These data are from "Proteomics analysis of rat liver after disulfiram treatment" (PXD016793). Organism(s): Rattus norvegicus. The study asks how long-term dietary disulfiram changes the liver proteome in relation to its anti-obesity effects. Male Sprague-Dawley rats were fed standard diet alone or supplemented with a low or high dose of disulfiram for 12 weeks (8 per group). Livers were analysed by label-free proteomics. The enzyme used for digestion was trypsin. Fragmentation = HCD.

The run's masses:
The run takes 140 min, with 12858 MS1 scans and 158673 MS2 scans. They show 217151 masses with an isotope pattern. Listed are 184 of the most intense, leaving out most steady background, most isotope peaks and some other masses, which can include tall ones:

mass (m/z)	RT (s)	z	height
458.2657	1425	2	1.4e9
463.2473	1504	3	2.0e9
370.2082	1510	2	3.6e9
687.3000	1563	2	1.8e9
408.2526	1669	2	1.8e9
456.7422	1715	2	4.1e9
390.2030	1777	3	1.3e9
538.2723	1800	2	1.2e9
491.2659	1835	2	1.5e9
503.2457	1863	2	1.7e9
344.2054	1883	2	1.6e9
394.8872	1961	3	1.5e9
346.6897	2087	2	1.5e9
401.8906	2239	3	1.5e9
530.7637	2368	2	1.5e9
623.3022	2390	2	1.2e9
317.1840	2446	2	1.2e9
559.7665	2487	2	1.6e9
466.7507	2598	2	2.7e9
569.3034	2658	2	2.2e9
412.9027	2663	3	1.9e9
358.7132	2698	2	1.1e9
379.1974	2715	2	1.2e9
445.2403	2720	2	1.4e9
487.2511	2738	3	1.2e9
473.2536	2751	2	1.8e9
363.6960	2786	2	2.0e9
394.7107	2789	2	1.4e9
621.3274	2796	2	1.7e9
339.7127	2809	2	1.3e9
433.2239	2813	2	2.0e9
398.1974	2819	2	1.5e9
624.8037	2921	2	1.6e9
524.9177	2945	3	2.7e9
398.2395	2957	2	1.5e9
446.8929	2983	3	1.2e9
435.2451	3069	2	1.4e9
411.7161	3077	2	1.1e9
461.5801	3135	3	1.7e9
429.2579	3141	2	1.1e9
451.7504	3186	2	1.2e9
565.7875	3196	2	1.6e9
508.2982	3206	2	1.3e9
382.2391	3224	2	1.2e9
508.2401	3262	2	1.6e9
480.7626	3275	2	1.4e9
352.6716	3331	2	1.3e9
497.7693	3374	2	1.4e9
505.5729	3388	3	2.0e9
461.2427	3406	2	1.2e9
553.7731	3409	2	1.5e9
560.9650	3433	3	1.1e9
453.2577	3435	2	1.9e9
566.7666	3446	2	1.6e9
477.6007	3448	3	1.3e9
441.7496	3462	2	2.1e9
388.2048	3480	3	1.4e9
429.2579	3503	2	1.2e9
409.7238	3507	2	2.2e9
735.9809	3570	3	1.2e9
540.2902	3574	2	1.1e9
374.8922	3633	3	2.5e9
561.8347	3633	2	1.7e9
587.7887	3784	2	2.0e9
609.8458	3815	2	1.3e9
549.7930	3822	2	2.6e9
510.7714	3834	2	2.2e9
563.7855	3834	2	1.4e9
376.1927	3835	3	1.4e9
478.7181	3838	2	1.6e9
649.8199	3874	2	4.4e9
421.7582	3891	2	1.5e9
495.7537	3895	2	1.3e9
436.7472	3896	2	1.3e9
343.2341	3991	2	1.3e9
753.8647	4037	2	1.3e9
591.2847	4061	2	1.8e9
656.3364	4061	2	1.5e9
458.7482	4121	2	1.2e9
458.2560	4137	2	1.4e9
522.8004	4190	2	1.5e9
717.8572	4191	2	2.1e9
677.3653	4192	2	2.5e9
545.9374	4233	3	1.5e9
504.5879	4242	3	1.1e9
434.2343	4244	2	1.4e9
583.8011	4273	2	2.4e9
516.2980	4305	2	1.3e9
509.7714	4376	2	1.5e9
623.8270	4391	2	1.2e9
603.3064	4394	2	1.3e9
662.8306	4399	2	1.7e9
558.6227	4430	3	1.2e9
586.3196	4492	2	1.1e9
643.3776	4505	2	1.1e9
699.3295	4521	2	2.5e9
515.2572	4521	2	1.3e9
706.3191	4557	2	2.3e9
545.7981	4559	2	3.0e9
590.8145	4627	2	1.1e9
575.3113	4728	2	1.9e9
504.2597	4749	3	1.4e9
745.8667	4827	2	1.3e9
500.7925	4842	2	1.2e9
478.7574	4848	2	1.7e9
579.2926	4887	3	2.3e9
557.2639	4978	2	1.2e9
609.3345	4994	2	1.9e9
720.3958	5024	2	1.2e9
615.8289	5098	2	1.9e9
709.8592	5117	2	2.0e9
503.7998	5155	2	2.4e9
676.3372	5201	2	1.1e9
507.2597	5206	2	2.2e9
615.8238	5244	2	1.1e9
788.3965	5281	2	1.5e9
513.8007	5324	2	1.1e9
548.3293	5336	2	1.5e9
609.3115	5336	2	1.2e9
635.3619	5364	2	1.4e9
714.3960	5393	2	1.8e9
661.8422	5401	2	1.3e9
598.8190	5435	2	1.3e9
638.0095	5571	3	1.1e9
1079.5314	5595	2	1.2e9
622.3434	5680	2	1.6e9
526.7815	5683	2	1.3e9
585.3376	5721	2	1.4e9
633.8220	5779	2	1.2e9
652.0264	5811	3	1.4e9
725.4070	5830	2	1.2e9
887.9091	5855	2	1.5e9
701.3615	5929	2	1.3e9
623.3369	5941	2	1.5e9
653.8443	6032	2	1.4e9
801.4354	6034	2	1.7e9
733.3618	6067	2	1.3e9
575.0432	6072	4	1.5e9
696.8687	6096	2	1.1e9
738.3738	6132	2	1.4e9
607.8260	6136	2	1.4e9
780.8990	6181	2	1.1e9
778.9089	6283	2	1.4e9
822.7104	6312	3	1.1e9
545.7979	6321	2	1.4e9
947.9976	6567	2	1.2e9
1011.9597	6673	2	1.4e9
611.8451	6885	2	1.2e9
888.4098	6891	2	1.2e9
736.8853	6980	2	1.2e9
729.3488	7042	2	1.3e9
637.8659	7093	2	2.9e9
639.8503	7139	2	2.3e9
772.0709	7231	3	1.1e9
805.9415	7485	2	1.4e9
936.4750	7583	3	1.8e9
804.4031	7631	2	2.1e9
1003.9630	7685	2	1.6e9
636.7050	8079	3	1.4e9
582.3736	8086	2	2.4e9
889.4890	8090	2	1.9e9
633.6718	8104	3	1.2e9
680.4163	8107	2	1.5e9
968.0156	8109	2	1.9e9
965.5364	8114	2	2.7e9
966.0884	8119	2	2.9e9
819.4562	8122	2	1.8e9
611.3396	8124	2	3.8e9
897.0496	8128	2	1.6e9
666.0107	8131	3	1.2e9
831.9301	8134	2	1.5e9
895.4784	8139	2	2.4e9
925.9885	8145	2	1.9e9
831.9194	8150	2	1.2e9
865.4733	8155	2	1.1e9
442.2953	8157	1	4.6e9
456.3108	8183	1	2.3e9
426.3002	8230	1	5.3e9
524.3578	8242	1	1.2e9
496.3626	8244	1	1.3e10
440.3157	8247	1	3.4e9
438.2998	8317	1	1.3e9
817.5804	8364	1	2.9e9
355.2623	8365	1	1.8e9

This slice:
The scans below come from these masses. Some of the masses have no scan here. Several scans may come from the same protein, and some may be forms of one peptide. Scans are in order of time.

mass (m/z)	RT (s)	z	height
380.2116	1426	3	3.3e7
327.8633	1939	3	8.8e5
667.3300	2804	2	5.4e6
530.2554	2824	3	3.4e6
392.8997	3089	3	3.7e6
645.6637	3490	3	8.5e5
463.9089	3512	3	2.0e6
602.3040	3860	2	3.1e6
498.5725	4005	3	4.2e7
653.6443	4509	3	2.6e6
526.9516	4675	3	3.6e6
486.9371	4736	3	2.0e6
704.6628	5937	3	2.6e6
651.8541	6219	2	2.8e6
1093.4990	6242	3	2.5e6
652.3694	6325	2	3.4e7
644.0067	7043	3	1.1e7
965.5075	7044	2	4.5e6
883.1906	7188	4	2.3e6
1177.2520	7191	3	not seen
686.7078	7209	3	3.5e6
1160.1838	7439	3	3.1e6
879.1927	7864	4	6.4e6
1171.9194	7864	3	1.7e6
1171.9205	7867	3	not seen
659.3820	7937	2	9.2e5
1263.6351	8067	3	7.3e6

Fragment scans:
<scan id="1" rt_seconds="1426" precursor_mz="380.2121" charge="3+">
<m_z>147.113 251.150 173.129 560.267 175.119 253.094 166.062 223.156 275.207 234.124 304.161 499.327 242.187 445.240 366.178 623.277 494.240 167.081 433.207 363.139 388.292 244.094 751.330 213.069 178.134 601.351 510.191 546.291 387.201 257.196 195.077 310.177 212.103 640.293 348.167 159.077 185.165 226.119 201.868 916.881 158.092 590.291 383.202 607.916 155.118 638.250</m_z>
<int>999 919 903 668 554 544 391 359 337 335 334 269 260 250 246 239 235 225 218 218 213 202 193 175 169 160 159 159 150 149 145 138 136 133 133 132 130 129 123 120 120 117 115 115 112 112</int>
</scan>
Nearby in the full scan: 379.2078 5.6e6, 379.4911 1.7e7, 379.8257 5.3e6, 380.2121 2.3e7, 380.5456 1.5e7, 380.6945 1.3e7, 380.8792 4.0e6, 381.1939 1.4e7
Assigned peaks: {"y1 +K": 147.11, "y2 +K": 275.21, "y3 +L": 388.29, "b2 +LH": 251.15, "b3 +D": 366.18, "b4 +Q": 494.24, "b5 +E": 623.28, "b6 +Q": 751.33, "y2-18": 257.20, "y4-17": 499.33, "b3-18": 348.17, "a2": 223.16, "internal HDQE": 510.19}
Best hit: LHDQEQLKK (0.99)

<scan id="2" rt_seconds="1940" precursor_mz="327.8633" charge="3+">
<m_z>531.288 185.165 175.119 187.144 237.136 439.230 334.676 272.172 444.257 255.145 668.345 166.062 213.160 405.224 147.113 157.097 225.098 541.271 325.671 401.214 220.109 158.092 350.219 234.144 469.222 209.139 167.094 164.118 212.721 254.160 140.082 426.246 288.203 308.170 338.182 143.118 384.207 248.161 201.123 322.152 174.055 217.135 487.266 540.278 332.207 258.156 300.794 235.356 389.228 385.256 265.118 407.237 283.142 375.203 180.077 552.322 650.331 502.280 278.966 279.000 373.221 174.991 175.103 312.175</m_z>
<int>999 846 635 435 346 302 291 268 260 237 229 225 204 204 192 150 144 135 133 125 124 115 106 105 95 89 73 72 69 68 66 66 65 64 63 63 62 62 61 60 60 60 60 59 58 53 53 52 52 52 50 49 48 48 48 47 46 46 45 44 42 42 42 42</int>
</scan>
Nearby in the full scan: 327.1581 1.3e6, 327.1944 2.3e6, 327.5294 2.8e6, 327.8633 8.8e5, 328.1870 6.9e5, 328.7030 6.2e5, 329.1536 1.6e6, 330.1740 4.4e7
Assigned peaks: {"y1 +R": 175.12, "y2 +P": 272.17, "y3 +T": 373.22, "y4 +A": 444.26, "y5 +S": 531.29, "y6 +H": 668.35, "y6^2": 334.68, "y7^2 +V": 384.21, "b2 +VL": 213.16, "y1-17": 158.09, "y2-18": 254.16, "y2-17": 255.15, "y4-18": 426.25, "y6-18": 650.33, "y6-18^2": 325.67, "y7-18^2": 375.20, "a2": 185.17, "internal VH-28": 209.14, "internal HS": 225.10, "internal VH": 237.14, "internal LVH": 350.22}
Best hit: VLVHSATPR with an M+2 precursor (0.99)

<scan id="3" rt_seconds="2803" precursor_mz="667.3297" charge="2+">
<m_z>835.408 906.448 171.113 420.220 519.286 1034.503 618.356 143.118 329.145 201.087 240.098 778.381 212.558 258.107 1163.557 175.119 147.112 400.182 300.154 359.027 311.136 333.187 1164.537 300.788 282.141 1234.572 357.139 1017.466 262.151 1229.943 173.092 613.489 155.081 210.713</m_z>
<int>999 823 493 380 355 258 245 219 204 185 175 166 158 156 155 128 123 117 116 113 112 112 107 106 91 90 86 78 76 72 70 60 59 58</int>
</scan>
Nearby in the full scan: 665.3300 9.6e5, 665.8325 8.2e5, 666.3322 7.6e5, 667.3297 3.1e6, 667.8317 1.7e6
Assigned peaks: {"y1 +R": 175.12, "y2 +S": 262.15, "y3 +A": 333.19, "y4 +S": 420.22, "y5 +V": 519.29, "y6 +V": 618.36, "y7 +C[Carbamidomethyl]": 778.38, "y8 +G": 835.41, "y9 +A": 906.45, "y10 +Q": 1034.50, "y12 +AE": 1234.57, "b2 +VA": 171.11, "b3 +E": 300.15, "b3-18": 282.14, "a2": 143.12, "internal AE-28": 173.09, "internal AE": 201.09, "internal EQ-18": 240.10, "internal EQ": 258.11, "internal AEQ-18": 311.14, "internal AEQ": 329.15, "internal AEQA": 400.18}
Best hit: VAEQAGC[Carbamidomethyl]VVSASR (0.99)

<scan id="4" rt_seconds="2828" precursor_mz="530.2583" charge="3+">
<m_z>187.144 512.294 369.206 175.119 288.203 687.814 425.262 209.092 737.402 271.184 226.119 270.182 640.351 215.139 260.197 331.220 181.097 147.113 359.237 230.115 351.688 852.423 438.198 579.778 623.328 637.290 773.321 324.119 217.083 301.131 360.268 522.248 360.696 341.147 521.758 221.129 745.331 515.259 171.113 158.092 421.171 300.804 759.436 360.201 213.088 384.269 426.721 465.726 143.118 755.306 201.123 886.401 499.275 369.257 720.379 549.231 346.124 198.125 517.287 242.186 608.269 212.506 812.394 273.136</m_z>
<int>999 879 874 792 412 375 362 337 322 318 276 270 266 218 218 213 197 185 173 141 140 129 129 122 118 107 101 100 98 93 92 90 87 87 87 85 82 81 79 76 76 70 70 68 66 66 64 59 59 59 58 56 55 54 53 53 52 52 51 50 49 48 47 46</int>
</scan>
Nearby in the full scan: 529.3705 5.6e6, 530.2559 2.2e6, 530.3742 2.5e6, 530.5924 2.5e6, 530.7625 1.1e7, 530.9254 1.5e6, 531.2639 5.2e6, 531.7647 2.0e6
Assigned peaks: {"y1 +R": 175.12, "y2 +R": 331.22, "y4 +AD": 517.29, "y8^2": 465.73, "y9^2 +V": 515.26, "y10^2 +E": 579.78, "y11^2 +D": 637.29, "y12^2 +T": 687.81, "b2 +TL": 215.14, "y1-17": 158.09, "y4-18": 499.28, "a2": 187.14, "internal TDE": 346.12}
Best hit: TLTDEVNSPDADRR (0.99)

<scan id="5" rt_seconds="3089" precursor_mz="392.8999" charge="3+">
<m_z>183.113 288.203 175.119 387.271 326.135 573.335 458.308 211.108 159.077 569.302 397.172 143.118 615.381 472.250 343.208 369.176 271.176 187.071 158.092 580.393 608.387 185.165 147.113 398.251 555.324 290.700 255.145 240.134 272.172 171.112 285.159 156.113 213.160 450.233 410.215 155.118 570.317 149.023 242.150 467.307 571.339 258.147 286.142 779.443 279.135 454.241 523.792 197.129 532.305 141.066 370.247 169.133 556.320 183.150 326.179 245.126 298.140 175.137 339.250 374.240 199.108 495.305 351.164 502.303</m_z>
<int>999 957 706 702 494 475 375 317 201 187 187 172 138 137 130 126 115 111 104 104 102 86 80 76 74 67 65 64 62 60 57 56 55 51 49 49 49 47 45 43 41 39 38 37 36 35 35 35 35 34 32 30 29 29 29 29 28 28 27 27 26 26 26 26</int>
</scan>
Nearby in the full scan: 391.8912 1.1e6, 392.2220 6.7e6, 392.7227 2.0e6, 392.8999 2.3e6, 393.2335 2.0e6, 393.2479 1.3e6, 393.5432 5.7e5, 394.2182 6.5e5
Assigned peaks: {"y1 +R": 175.12, "y2 +P": 272.17, "y3 +A": 343.21, "y4 +E": 472.25, "y5 +P": 569.30, "y5^2": 285.16, "y7 +PL": 779.44, "y9^2 +QR": 532.31, "b2 +LQ": 242.15, "b3 +R": 398.25, "b4 +P": 495.31, "b5 +L": 608.39, "y1-17": 158.09, "y2-17": 255.15, "y3-17": 326.18, "y4-18": 454.24, "y9-17^2": 523.79, "a4": 467.31, "a5": 580.39, "internal PEA": 298.14}
Best hit: LQRPLPEAPR (0.99)

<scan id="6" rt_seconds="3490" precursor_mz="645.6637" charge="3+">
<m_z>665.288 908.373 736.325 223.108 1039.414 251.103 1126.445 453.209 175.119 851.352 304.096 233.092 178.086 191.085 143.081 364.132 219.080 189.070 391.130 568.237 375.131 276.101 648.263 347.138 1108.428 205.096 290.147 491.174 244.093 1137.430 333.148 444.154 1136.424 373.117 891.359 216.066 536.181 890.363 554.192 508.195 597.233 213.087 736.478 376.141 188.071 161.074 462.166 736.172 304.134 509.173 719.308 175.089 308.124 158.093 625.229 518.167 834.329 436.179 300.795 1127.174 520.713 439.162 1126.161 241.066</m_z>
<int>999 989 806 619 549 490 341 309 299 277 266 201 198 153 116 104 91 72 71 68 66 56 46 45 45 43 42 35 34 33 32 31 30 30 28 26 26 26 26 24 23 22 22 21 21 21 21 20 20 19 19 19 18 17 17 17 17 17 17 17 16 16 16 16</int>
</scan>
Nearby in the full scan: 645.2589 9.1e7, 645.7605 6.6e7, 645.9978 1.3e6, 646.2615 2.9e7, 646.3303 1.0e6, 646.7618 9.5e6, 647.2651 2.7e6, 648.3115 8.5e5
Assigned peaks: nothing assigned
Best hit: none found

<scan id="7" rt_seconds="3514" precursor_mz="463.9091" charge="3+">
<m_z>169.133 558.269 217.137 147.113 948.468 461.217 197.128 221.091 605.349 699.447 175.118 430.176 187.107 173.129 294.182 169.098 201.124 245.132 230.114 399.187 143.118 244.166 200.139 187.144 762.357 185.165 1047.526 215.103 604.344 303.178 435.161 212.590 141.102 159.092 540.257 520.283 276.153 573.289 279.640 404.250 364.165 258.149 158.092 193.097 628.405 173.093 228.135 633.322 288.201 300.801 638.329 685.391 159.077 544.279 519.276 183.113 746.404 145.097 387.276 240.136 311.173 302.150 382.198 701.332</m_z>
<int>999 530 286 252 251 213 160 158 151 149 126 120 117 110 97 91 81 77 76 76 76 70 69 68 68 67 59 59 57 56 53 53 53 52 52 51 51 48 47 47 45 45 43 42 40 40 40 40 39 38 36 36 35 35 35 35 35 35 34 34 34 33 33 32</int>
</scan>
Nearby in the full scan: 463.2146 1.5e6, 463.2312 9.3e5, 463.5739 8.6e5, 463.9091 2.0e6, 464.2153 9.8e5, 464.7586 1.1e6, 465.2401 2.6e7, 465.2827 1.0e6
Assigned peaks: {"y1 +K": 147.11, "y2 +E": 276.15, "y3 +K": 404.25, "y4 +D": 519.28, "y5 +N": 633.32, "y6 +I": 746.40, "y8 +SD": 948.47, "y9 +V": 1047.53, "y10^3 +P": 382.20, "b2 +LM": 245.13, "a2": 217.14, "y4 isotope": 520.28}
Best hit: LMPVSDINDKEK with an M+1 precursor (0.99)

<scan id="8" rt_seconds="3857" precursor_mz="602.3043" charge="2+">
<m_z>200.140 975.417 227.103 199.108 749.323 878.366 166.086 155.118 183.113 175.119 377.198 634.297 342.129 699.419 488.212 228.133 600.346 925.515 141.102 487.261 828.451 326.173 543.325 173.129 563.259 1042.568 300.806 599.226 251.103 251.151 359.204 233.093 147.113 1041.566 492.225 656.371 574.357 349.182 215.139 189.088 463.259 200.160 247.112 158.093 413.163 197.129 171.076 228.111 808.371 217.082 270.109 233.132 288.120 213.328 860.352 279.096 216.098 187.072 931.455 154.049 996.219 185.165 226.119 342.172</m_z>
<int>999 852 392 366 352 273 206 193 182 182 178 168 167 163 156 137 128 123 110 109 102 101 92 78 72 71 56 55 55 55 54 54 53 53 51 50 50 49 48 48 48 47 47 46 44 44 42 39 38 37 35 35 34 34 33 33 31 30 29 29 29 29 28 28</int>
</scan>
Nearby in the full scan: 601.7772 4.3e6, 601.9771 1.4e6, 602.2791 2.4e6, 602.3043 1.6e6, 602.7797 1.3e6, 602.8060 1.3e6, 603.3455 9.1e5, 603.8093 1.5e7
Assigned peaks: {"y1 +R": 175.12, "y3 +SP": 359.20, "y4 +Q": 487.26, "y5 +I": 600.35, "y6 +V": 699.42, "y7 +E": 828.45, "y8 +P": 925.52, "y8^2": 463.26, "b2 +YD": 279.10, "y1-17": 158.09, "y3-17": 342.17, "a2": 251.10}
Best hit: YDPEVIQSPR (0.90)
Probable co-eluting peptide: NIPEDAADMAR, 2+, precursor 601.78. Ions: b2 228.13, y3 377.20, y4 492.23, y5 563.26, y6 634.30, y7 749.32, y8 878.37, y9 975.42

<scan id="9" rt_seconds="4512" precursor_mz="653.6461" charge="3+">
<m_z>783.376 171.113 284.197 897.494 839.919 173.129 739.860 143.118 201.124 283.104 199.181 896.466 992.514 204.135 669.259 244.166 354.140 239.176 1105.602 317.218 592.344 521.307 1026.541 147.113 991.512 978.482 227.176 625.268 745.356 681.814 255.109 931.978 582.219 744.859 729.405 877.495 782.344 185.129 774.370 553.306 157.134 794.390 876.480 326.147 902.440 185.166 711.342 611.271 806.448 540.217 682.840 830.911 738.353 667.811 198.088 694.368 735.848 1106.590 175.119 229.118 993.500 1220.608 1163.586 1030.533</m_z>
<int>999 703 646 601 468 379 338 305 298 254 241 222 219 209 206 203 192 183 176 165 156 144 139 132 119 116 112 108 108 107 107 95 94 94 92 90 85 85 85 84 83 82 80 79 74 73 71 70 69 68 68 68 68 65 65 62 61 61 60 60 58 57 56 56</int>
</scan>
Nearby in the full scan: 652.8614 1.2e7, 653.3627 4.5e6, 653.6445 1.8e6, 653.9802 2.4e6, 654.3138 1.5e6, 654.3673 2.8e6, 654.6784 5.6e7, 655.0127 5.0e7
Assigned peaks: {"y1 +K": 147.11, "y2 +P": 244.17, "y8": 902.44, "y9 +K": 1030.53, "y13^2": 744.86, "y14^2 +V": 794.39, "y13-18^2": 735.85, "b4-18": 283.10, "b5-18": 354.14, "y13^2 isotope": 745.36}
Best hit: EGGGAVEEEAKEEISEAPK (0.90)

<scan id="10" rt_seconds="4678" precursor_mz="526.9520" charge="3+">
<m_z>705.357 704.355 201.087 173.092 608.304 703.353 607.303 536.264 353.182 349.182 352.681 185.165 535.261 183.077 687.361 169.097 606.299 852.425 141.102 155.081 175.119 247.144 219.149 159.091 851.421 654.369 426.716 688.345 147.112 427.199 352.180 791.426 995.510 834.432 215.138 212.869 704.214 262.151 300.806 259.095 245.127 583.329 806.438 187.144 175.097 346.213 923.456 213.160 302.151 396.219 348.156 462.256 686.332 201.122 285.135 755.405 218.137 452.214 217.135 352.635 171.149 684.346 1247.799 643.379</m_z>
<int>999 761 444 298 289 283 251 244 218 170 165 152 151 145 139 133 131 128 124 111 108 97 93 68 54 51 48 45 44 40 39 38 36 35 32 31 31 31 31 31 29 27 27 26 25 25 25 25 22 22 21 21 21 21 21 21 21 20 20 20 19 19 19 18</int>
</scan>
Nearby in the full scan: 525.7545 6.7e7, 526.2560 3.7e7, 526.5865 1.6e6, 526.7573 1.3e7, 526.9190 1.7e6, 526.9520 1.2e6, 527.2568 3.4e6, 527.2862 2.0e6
Assigned peaks: {"y1 +R": 175.12, "y5": 583.33, "y6 +A": 654.37, "y7 +H": 791.43, "y7^2": 396.22, "y9 +GF": 995.51, "b2 +VI": 213.16, "a2": 185.17}
Best hit: VIEEIGFHASLAHR (0.90)
Probable co-eluting peptide: EAFPAWSSR, 2+, precursor 525.75. Ions: b2 201.09, y2 262.15, b3 348.16, y3 349.18, y4 535.26, y5 606.30, y6 703.35

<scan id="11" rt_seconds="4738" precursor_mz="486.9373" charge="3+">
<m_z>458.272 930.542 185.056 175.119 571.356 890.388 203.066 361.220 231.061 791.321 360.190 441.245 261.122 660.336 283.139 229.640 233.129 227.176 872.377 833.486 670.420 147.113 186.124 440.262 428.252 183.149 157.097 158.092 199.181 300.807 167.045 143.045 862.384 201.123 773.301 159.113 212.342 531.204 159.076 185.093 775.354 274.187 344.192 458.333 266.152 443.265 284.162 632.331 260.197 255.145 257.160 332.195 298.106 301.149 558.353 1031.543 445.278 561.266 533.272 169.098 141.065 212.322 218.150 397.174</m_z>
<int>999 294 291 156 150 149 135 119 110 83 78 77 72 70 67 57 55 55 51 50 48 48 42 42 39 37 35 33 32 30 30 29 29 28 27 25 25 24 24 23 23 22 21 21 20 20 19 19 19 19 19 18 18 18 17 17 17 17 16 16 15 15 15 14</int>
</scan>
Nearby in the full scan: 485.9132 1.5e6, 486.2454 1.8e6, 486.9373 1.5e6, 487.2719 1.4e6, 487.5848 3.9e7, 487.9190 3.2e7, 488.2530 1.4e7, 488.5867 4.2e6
Assigned peaks: {"y1 +R": 175.12, "y2 +V": 274.19, "y3^2 +P": 186.12, "y4 +S": 458.27, "y4^2": 229.64, "y6 +SS": 632.33, "y9 +VKA": 930.54, "b2 +AS": 159.08, "y1-17": 158.09, "y2-17": 257.16, "y4-18": 440.26, "y4-17": 441.25, "b2-18": 141.07, "internal SP-28": 157.10, "internal SP": 185.09, "internal SPV-18": 266.15, "internal SPV": 284.16}
Best hit: ASVSSPVKASSSPVR (0.90)

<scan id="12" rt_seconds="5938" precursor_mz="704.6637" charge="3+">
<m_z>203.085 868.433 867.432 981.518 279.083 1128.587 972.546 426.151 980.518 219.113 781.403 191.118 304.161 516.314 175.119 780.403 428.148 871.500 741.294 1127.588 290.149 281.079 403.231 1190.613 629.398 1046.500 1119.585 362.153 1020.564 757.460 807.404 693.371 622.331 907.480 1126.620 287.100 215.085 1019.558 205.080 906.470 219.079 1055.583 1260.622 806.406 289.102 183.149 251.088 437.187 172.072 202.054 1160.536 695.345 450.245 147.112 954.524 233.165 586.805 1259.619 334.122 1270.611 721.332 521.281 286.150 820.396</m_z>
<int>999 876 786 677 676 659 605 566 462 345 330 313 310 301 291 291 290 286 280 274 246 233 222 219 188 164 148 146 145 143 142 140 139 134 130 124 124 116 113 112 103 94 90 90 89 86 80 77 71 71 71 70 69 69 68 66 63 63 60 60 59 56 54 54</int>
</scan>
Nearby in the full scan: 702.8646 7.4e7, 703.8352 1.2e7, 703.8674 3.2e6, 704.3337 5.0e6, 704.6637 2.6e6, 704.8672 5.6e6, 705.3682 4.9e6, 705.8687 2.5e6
Assigned peaks: {"y1 +K": 147.11, "y5": 721.33, "y6 +V": 820.40, "y8 +PE": 1046.50, "y9 +N": 1160.54, "b7": 741.29}
Best hit: HC[Carbamidomethyl]VSAGEPINPEVMEQWK with an M+1 precursor (0.60) or something else (0.40)

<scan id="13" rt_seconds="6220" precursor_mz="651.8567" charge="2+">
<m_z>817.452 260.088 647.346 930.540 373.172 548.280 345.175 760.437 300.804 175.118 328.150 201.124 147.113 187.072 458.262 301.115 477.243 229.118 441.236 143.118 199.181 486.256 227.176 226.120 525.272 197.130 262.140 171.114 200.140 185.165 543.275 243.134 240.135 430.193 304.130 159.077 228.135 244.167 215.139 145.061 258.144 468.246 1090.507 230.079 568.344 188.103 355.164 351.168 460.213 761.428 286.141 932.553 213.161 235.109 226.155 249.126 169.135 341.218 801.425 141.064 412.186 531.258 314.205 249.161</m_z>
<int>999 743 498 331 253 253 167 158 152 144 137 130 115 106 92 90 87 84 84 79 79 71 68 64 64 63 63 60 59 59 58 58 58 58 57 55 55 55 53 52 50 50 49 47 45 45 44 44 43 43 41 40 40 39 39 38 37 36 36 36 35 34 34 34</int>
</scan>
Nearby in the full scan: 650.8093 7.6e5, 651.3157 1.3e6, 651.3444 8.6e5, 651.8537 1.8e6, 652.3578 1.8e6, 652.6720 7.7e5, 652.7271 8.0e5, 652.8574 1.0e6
Assigned peaks: {"y1 +R": 175.12, "y4 +SNT": 477.24, "y5 +A": 548.28, "y6 +V": 647.35, "y7 +I": 760.44, "y8 +G": 817.45, "y9 +L": 930.54, "b2 +SG": 145.06, "b3 +D": 260.09, "b4 +L": 373.17, "b5 +L": 486.26, "b6 +G": 543.28, "y4-17": 460.21, "y5-17": 531.26, "b4-18": 355.16, "b5-18": 468.25, "b6-18": 525.27, "a4": 345.18, "a5": 458.26, "internal AS-18": 141.06, "internal LG-28": 143.12, "internal AS": 159.08, "internal LG": 171.11, "internal IV-28": 185.17, "internal LL-28": 199.18, "internal DL-28": 201.12, "internal IV": 213.16, "internal LL": 227.18, "internal DL": 229.12, "internal VAS-18": 240.14, "internal VAS": 258.14, "internal GDL": 286.14, "internal GIVA": 341.22}
Best hit: SGDLLGIVASNTR (0.99)

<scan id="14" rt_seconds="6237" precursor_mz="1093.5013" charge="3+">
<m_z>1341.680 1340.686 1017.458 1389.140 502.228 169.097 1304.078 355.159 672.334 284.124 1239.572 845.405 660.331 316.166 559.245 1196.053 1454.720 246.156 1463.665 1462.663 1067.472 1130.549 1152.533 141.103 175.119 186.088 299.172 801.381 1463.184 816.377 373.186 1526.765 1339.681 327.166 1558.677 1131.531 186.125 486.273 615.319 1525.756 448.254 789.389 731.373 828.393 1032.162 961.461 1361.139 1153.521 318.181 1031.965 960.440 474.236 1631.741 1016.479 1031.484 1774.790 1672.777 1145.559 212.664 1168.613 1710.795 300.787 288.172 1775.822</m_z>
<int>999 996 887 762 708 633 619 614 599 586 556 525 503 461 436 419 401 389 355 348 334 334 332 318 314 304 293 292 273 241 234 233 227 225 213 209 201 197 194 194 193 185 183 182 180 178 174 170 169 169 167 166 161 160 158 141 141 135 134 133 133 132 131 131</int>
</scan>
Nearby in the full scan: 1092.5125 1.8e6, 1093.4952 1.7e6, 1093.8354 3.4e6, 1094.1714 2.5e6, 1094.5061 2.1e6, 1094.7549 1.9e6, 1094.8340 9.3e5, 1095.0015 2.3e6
Assigned peaks: {"y1 +R": 175.12, "y2 +A": 246.16, "y14": 1631.74, "y14^2": 816.38, "y19^2": 1031.97, "y20^2 +A": 1067.47, "y22^2 +GI": 1152.53, "y23^2 +S": 1196.05, "y24^2 +S": 1239.57, "y25^2 +E": 1304.08, "y27^2 +GL": 1389.14, "y28^2 +F": 1462.66, "y30^3 +PA": 1031.48, "b3 +ADP": 284.12, "b4 +A": 355.16, "b5 +F": 502.23, "b6 +G": 559.25, "b7 +L": 672.33, "b8 +E": 801.38, "b12": 1145.56, "a4": 327.17, "a5": 474.24, "internal GIAG": 299.17, "internal PAF": 316.17, "internal FGL": 318.18, "internal PAFG": 373.19, "internal PAFGL": 486.27}
Best hit: ADPAFGLESSGIAGTASDEPERIEESGTEEAR (0.90)

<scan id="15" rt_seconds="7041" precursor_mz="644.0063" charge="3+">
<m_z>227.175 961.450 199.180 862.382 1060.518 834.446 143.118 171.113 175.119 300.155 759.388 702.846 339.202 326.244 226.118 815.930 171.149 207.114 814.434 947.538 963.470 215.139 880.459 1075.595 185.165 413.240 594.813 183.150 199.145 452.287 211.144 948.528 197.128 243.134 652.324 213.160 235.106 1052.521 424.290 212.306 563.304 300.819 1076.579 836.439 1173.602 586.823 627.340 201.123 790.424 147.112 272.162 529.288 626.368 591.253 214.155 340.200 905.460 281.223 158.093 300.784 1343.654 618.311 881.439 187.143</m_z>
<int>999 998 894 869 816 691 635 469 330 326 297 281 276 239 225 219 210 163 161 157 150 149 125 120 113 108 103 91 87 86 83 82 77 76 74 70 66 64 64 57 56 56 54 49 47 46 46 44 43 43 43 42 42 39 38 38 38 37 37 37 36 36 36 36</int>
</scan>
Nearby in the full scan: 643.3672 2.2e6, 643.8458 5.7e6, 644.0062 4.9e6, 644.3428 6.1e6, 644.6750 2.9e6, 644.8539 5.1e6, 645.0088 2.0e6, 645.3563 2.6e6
Assigned peaks: {"y1 +R": 175.12, "y5": 618.31, "y7 +PV": 814.43, "y9^2 +SR": 529.29, "y10^2 +M": 594.81, "y11^2 +D": 652.32, "y12^2 +T": 702.85, "y13^2 +L": 759.39, "y14^2 +I": 815.93, "y15^2 +E": 880.46, "b2 +GL": 171.11, "b3 +E": 300.16, "b4 +I": 413.24, "y1-17": 158.09, "a2": 143.12, "a3": 272.16}
Best hit: GLEILTDMSRPVQLSDR (0.99)

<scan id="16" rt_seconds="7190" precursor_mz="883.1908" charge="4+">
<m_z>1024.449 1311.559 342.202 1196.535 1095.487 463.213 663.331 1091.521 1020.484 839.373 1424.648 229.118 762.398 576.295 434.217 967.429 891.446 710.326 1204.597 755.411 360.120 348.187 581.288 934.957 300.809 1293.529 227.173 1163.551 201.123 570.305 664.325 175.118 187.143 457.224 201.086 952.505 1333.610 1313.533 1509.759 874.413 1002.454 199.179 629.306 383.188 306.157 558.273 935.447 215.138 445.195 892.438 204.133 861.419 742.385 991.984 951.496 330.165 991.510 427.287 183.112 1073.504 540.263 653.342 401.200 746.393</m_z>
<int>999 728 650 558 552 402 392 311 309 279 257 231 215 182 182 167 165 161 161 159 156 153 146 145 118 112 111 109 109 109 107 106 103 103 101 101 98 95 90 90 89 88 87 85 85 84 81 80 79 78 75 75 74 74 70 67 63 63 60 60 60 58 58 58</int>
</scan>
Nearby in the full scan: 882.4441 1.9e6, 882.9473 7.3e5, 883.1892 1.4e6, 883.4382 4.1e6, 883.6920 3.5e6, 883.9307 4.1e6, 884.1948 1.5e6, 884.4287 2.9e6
Assigned peaks: {"y2 +GK": 204.13, "y4 +GS": 348.19, "y5 +N[Deamidated]": 463.21, "y6 +L": 576.30, "y7 +S": 663.33, "y8 +V": 762.40, "y9 +E": 891.45, "y10 +E": 1020.48, "y11 +A": 1091.52, "y12 +L": 1204.60, "b2 +TI": 215.14, "b14^2": 755.41, "b17^2 +PDM[Oxidation]": 934.96, "b18^2 +L": 991.51, "b22^2": 1163.55, "y9-17": 874.41, "y10-18": 1002.45, "y11-18": 1073.50, "b14-18^2": 746.39, "a2": 187.14, "internal PDM[Oxidation]": 360.12, "internal SAEL": 401.20, "internal EEVS": 445.20}
Best hit: TIGTKPVAHIDQFTPDM[Oxidation]LGSAELAEEVSLN[Deamidated]GSGK (0.85) or something else (0.15)

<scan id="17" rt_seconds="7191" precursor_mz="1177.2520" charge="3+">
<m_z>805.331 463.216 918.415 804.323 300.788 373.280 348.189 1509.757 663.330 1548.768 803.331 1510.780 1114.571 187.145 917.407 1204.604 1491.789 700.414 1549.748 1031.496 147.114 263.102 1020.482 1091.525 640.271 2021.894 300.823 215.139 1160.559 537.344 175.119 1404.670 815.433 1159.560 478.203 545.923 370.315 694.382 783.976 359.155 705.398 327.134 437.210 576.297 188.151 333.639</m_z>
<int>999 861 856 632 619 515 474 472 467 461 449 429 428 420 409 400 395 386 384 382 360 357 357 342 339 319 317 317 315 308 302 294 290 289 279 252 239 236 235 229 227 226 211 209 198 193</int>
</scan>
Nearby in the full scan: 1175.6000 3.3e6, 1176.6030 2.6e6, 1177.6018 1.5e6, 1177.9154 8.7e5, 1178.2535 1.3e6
Same neutral mass as scan 16, in a different charge state and at about the same time. Shared peaks include that scan's b2, y4, y5, y6, y7, y10, y11 and y12.
Assigned peaks: {"y1 +K": 147.11, "y4 +GSG": 348.19, "y5 +N[Deamidated]": 463.22, "y6 +L": 576.30, "y7 +S": 663.33, "y10 +EEV": 1020.48, "y11 +A": 1091.53, "y12 +L": 1204.60, "y14 +AE": 1404.67, "y16 +GS": 1548.77, "b2 +TI": 215.14, "b14-18": 1491.79, "a2": 187.15}
Best hit: TIGTKPVAHIDQFTPDM[Oxidation]LGSAELAEEVSLN[Deamidated]GSGK (0.85) or something else (0.15)

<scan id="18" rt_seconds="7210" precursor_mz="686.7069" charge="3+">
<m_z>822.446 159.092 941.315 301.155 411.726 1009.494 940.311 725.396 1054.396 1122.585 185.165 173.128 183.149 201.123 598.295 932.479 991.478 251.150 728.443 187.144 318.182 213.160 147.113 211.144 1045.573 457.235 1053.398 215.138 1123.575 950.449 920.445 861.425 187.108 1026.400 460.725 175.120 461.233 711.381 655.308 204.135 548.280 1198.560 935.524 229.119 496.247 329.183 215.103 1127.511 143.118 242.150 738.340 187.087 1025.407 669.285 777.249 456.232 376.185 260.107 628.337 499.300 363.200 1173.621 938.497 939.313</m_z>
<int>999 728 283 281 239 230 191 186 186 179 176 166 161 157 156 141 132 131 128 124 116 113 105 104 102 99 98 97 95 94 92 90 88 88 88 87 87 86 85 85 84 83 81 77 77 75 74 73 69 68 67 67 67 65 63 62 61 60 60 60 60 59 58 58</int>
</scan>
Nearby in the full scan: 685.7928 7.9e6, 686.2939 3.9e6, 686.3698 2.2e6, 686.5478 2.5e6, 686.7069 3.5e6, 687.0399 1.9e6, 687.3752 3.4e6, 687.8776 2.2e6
Assigned peaks: {"y1 +R": 175.12, "y5": 499.30, "y6 +E": 628.34, "y7 +P": 725.40, "y7^2": 363.20, "y8 +P": 822.45, "y8^2": 411.73, "y9 +L": 935.52, "b2 +LH": 251.15, "b7": 738.34, "b10 +LSA": 1009.49, "b11 +L": 1122.59, "b9-18": 920.45, "b9-18^2": 460.73, "b10-18": 991.48, "b10-18^2": 496.25}
Best hit: LHPDSTSLSALLPPEVGAPR with an M+1 precursor (0.90)

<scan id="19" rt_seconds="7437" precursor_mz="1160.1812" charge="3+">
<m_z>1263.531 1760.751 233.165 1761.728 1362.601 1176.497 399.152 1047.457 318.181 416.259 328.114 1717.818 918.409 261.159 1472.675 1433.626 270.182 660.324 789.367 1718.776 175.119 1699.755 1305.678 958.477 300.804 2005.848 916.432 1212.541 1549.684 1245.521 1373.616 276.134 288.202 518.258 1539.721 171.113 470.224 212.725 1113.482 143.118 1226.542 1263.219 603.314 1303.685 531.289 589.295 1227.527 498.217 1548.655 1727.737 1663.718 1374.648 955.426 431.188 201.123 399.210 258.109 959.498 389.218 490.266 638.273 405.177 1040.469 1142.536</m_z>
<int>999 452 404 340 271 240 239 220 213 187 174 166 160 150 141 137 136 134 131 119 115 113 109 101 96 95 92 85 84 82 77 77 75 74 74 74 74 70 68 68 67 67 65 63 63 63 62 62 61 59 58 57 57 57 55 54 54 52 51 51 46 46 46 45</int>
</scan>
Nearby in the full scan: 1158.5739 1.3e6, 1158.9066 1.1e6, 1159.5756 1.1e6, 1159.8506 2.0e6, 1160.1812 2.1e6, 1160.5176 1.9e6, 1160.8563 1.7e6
Assigned peaks: {"y1 +R": 175.12, "y2 +L": 288.20, "y3 +Q": 416.26, "y4 +D": 531.29, "y6 +EE": 789.37, "y7 +E": 918.41, "y8 +E": 1047.46, "y9 +E": 1176.50, "y10 +S": 1263.53, "y11 +V": 1362.60, "y12 +A": 1433.63, "y13 +D": 1548.66, "y14 +D": 1663.72, "y15 +P": 1760.75, "y18 +SSA": 2005.85, "b2 +LF": 261.16, "b3 +G": 318.18, "b4 +A": 389.22, "b5 +E": 518.26, "b6 +A": 589.30, "b7 +A": 660.32, "b11": 1226.54, "b12 +F": 1373.62, "b13 +V": 1472.68, "b16 +SSA": 1717.82, "y10-18": 1245.52, "b16-18": 1699.76, "b22-18^2": 1142.54, "a2": 233.17, "a5": 490.27, "internal AV-28": 143.12, "internal AV": 171.11, "internal GAE": 258.11, "internal FGA": 276.13, "internal PDD": 328.11, "internal APDD": 399.15, "internal FGAE": 405.18, "internal PDDAV": 498.22}
Best hit: LFGAEAADQWHFVSSAPDDAVSEEEEEDQLR with an M+1 precursor (0.98)

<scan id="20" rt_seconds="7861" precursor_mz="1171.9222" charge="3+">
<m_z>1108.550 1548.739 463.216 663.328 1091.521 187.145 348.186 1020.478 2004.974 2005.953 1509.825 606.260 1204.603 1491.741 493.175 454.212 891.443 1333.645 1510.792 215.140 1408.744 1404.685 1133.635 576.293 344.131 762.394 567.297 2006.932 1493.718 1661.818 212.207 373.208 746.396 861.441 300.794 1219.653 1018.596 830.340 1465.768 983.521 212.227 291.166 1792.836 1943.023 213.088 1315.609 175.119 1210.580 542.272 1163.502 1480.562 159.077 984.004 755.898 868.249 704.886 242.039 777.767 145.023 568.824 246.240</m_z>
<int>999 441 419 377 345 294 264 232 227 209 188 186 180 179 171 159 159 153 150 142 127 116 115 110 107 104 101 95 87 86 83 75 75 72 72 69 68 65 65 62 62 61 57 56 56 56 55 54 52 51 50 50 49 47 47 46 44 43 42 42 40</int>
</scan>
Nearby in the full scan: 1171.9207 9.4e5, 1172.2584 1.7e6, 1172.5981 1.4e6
Relative to scan 16, the neutral mass is about 15.99 Da lighter. The peaks in common include that scan's y5, y6, y7, y8, y9, y10, y11 and y12. Shifted by that mass, divided by the ion's charge: scan 16's b18^2 to 983.52.
Assigned peaks: {"y3 +SGK": 291.17, "y4 +G": 348.19, "y5 +N[Deamidated]": 463.22, "y6 +L": 576.29, "y7 +S": 663.33, "y8 +V": 762.39, "y9 +E": 891.44, "y10 +E": 1020.48, "y11 +A": 1091.52, "y12 +L": 1204.60, "y13 +E": 1333.65, "y14 +A": 1404.69, "y15 +S": 1491.74, "y16 +G": 1548.74, "y17 +L": 1661.82, "y18 +M": 1792.84, "y20 +PD": 2004.97, "b2 +TI": 215.14, "b4 +GT": 373.21, "b10": 1018.60, "b11 +D": 1133.64, "b13 +QF": 1408.74, "b13^2": 704.89, "b14 +T": 1509.83, "b16^2 +PD": 861.44, "b18^2 +ML": 983.52, "b14-18^2": 746.40, "a2": 187.15, "internal GT": 159.08, "internal PD": 213.09}
Best hit: TIGTKPVAHIDQFTPDMLGSAELAEEVSLN[Deamidated]GSGK (0.99)

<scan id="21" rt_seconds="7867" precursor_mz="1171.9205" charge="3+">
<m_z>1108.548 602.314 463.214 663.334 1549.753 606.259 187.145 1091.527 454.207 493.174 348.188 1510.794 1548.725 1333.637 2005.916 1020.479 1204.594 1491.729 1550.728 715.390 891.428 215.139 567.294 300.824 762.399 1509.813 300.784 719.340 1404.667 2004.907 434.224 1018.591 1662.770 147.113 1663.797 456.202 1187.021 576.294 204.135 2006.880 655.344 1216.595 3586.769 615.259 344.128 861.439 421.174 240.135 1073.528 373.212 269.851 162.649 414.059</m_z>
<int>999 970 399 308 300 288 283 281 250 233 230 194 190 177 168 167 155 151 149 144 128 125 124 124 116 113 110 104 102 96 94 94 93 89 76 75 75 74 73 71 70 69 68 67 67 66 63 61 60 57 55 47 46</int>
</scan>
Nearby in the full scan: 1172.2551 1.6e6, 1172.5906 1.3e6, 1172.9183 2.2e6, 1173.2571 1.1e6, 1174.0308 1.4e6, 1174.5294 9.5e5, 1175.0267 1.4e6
Same precursor as scan 20 and at about the same time. Recurring here: that scan's y9, y10, y11, y12, y13, y14, y15 and y16.
Assigned peaks: {"y1 +K": 147.11, "y2 +G": 204.14, "y4 +GS": 348.19, "y5 +N[Deamidated]": 463.21, "y6 +L": 576.29, "y7 +S": 663.33, "y8 +V": 762.40, "y9 +E": 891.43, "y10 +E": 1020.48, "y11 +A": 1091.53, "y12 +L": 1204.59, "y13 +E": 1333.64, "y14 +A": 1404.67, "y15 +S": 1491.73, "y16 +G": 1548.73, "y20": 2004.91, "b2 +TI": 215.14, "b4 +GT": 373.21, "b10": 1018.59, "b14": 1509.81, "b16^2 +PD": 861.44, "y11-18": 1073.53, "a2": 187.15, "internal PDM": 344.13, "y20 isotope": 2005.92}
Best hit: TIGTKPVAHIDQFTPDMLGSAELAEEVSLN[Deamidated]GSGK (0.99)

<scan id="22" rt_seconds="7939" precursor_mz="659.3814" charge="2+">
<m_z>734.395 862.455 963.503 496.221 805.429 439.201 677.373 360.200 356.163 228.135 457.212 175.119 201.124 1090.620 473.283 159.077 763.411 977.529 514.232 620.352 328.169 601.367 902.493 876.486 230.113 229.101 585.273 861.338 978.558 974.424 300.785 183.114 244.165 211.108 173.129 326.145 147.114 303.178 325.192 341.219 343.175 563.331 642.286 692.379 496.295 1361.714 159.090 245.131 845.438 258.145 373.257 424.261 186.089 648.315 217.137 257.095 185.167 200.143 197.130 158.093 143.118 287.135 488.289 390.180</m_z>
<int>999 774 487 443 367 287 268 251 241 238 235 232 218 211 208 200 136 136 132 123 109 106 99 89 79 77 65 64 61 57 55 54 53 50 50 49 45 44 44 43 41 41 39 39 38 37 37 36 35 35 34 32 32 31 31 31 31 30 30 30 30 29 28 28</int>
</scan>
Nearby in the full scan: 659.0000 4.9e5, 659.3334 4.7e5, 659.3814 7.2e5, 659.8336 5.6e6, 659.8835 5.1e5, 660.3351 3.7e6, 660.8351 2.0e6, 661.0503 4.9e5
Assigned peaks: {"y1 +R": 175.12, "y5": 563.33, "y6 +E": 692.38, "y7 +A": 763.41, "y8 +I": 876.49, "y10 +LT": 1090.62, "b2 +VQ": 228.14, "b3 +L": 341.22, "y1-17": 158.09, "b2-17": 211.11, "b4-18": 424.26, "a2": 200.14}
Best hit: VQLTIAEAFGIR (0.99)

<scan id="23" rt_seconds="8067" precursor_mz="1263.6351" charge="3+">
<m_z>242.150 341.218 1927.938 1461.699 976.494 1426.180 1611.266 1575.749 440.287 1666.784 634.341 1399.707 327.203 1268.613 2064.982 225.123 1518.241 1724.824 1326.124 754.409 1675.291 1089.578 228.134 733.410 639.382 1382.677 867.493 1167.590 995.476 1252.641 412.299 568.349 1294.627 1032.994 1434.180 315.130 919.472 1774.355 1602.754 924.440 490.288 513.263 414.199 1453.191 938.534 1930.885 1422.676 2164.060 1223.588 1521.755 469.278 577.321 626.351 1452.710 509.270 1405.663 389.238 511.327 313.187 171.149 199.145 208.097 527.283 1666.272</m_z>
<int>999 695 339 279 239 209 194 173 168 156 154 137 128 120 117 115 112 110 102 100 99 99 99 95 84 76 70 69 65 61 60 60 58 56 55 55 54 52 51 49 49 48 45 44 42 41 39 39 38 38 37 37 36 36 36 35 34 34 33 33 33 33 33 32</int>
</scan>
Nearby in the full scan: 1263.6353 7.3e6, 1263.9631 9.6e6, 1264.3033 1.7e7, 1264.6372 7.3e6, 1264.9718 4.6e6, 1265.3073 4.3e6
Assigned peaks: {"y3 +LEK": 389.24, "y4 +T": 490.29, "y5 +S": 577.32, "y6 +G": 634.34, "y7 +V": 733.41, "y9 +GE": 919.47, "y10 +G": 976.49, "y11 +I": 1089.58, "y12 +Y": 1252.64, "y13 +F": 1399.71, "y18": 1927.94, "y19 +H": 2064.98, "y19^2": 1032.99, "y20 +V": 2164.06, "y22^2 +AV": 1167.59, "y24^2 +SD": 1268.61, "y25^2 +D": 1326.12, "y26^2 +I": 1382.68, "y27^2 +S": 1426.18, "y28^2 +A": 1461.70, "y29^2 +I": 1518.24, "y30^2 +D": 1575.75, "y31^2 +A": 1611.27, "y32^2 +Q": 1675.29, "y33^2 +V": 1724.82, "y34^2 +V": 1774.36, "b2 +LQ": 242.15, "b3 +V": 341.22, "b4 +V": 440.29, "b5 +Q": 568.35, "b6 +A": 639.38, "b7 +D": 754.41, "b8 +I": 867.49, "b9 +A": 938.53, "y28-18^2": 1452.71, "y28-17^2": 1453.19, "y31-17^2": 1602.75, "y32-17^2": 1666.78, "b2-17": 225.12, "internal VV-28": 171.15, "internal VV": 199.15, "internal QV": 228.13, "internal QAD": 315.13, "internal QVV": 327.20, "internal VQAD": 414.20}
Best hit: LQVVQADIASIDSDAVVHPTNTDFYIGGEVGSTLEK (0.99)

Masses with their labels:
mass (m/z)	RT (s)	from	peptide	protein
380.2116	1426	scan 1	LHDQEQLKK	Acsm3
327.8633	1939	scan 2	VLVHSATPR with an M+2 precursor	Tysnd1
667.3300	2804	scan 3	VAEQAGC[Carbamidomethyl]VVSASR	Tysnd1
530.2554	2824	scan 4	TLTDEVNSPDADRR	Smarcc2
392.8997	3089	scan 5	LQRPLPEAPR	Tysnd1
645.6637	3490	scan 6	unassigned	-
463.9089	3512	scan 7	LMPVSDINDKEK with an M+1 precursor	Ppat
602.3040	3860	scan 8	YDPEVIQSPR	Atp7b
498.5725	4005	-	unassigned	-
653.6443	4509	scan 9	EGGGAVEEEAKEEISEAPK	Smarcc2
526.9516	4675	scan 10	VIEEIGFHASLAHR	Atp7b
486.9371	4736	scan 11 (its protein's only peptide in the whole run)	ASVSSPVKASSSPVR	Anln (rests on one peptide)
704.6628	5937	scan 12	HC[Carbamidomethyl]VSAGEPINPEVMEQWK with an M+1 precursor (uncertain)	Acsm3, if the peptide is right
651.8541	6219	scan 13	SGDLLGIVASNTR	Tysnd1
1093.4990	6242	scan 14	ADPAFGLESSGIAGTASDEPERIEESGTEEAR	Smarcc2
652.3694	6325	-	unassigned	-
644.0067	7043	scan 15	GLEILTDMSRPVQLSDR	Cct4
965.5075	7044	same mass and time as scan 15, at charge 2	GLEILTDMSRPVQLSDR	Cct4
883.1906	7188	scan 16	TIGTKPVAHIDQFTPDM[Oxidation]LGSAELAEEVSLN[Deamidated]GSGK	Cct4
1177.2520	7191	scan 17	TIGTKPVAHIDQFTPDM[Oxidation]LGSAELAEEVSLN[Deamidated]GSGK	Cct4
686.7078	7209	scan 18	LHPDSTSLSALLPPEVGAPR with an M+1 precursor	Tysnd1
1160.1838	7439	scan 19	LFGAEAADQWHFVSSAPDDAVSEEEEEDQLR with an M+1 precursor	Tysnd1
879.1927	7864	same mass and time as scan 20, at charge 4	TIGTKPVAHIDQFTPDMLGSAELAEEVSLN[Deamidated]GSGK	Cct4
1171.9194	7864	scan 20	TIGTKPVAHIDQFTPDMLGSAELAEEVSLN[Deamidated]GSGK	Cct4
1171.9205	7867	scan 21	TIGTKPVAHIDQFTPDMLGSAELAEEVSLN[Deamidated]GSGK	Cct4
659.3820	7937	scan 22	VQLTIAEAFGIR	Ogfod3
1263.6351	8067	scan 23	LQVVQADIASIDSDAVVHPTNTDFYIGGEVGSTLEK	a variant or close relative of Macroh2a1

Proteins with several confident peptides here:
- Scans 2, 3, 5, 13, 18 and 19: 6 peptides of Peroxisomal leader peptide-processing protease (Tysnd1, F7FC90). These scans cover residues 11-23, 152-182, 314-333, 382-390, 491-503 and 555-564 of its 567 residues.
- Scans 4, 9 and 14: 3 peptides of SWI/SNF related, matrix associated, actin dependent regulator of chromatin, subfamily c, member 2 (Smarcc2, D4A510). These scans cover residues 276-289, 760-791 and 808-826 of its 1247 residues.
- Scans 8 and 10: 2 peptides of Copper-transporting ATPase 2 (Atp7b, Q64535). These scans cover residues 525-534 and 614-627 of its 1451 residues.
- Scans 15, 16, 17, 20 and 21: 2 peptides of T-complex protein 1 subunit delta (Cct4, Q7TPB1). These scans cover residues 144-160 and 339-372 of its 539 residues.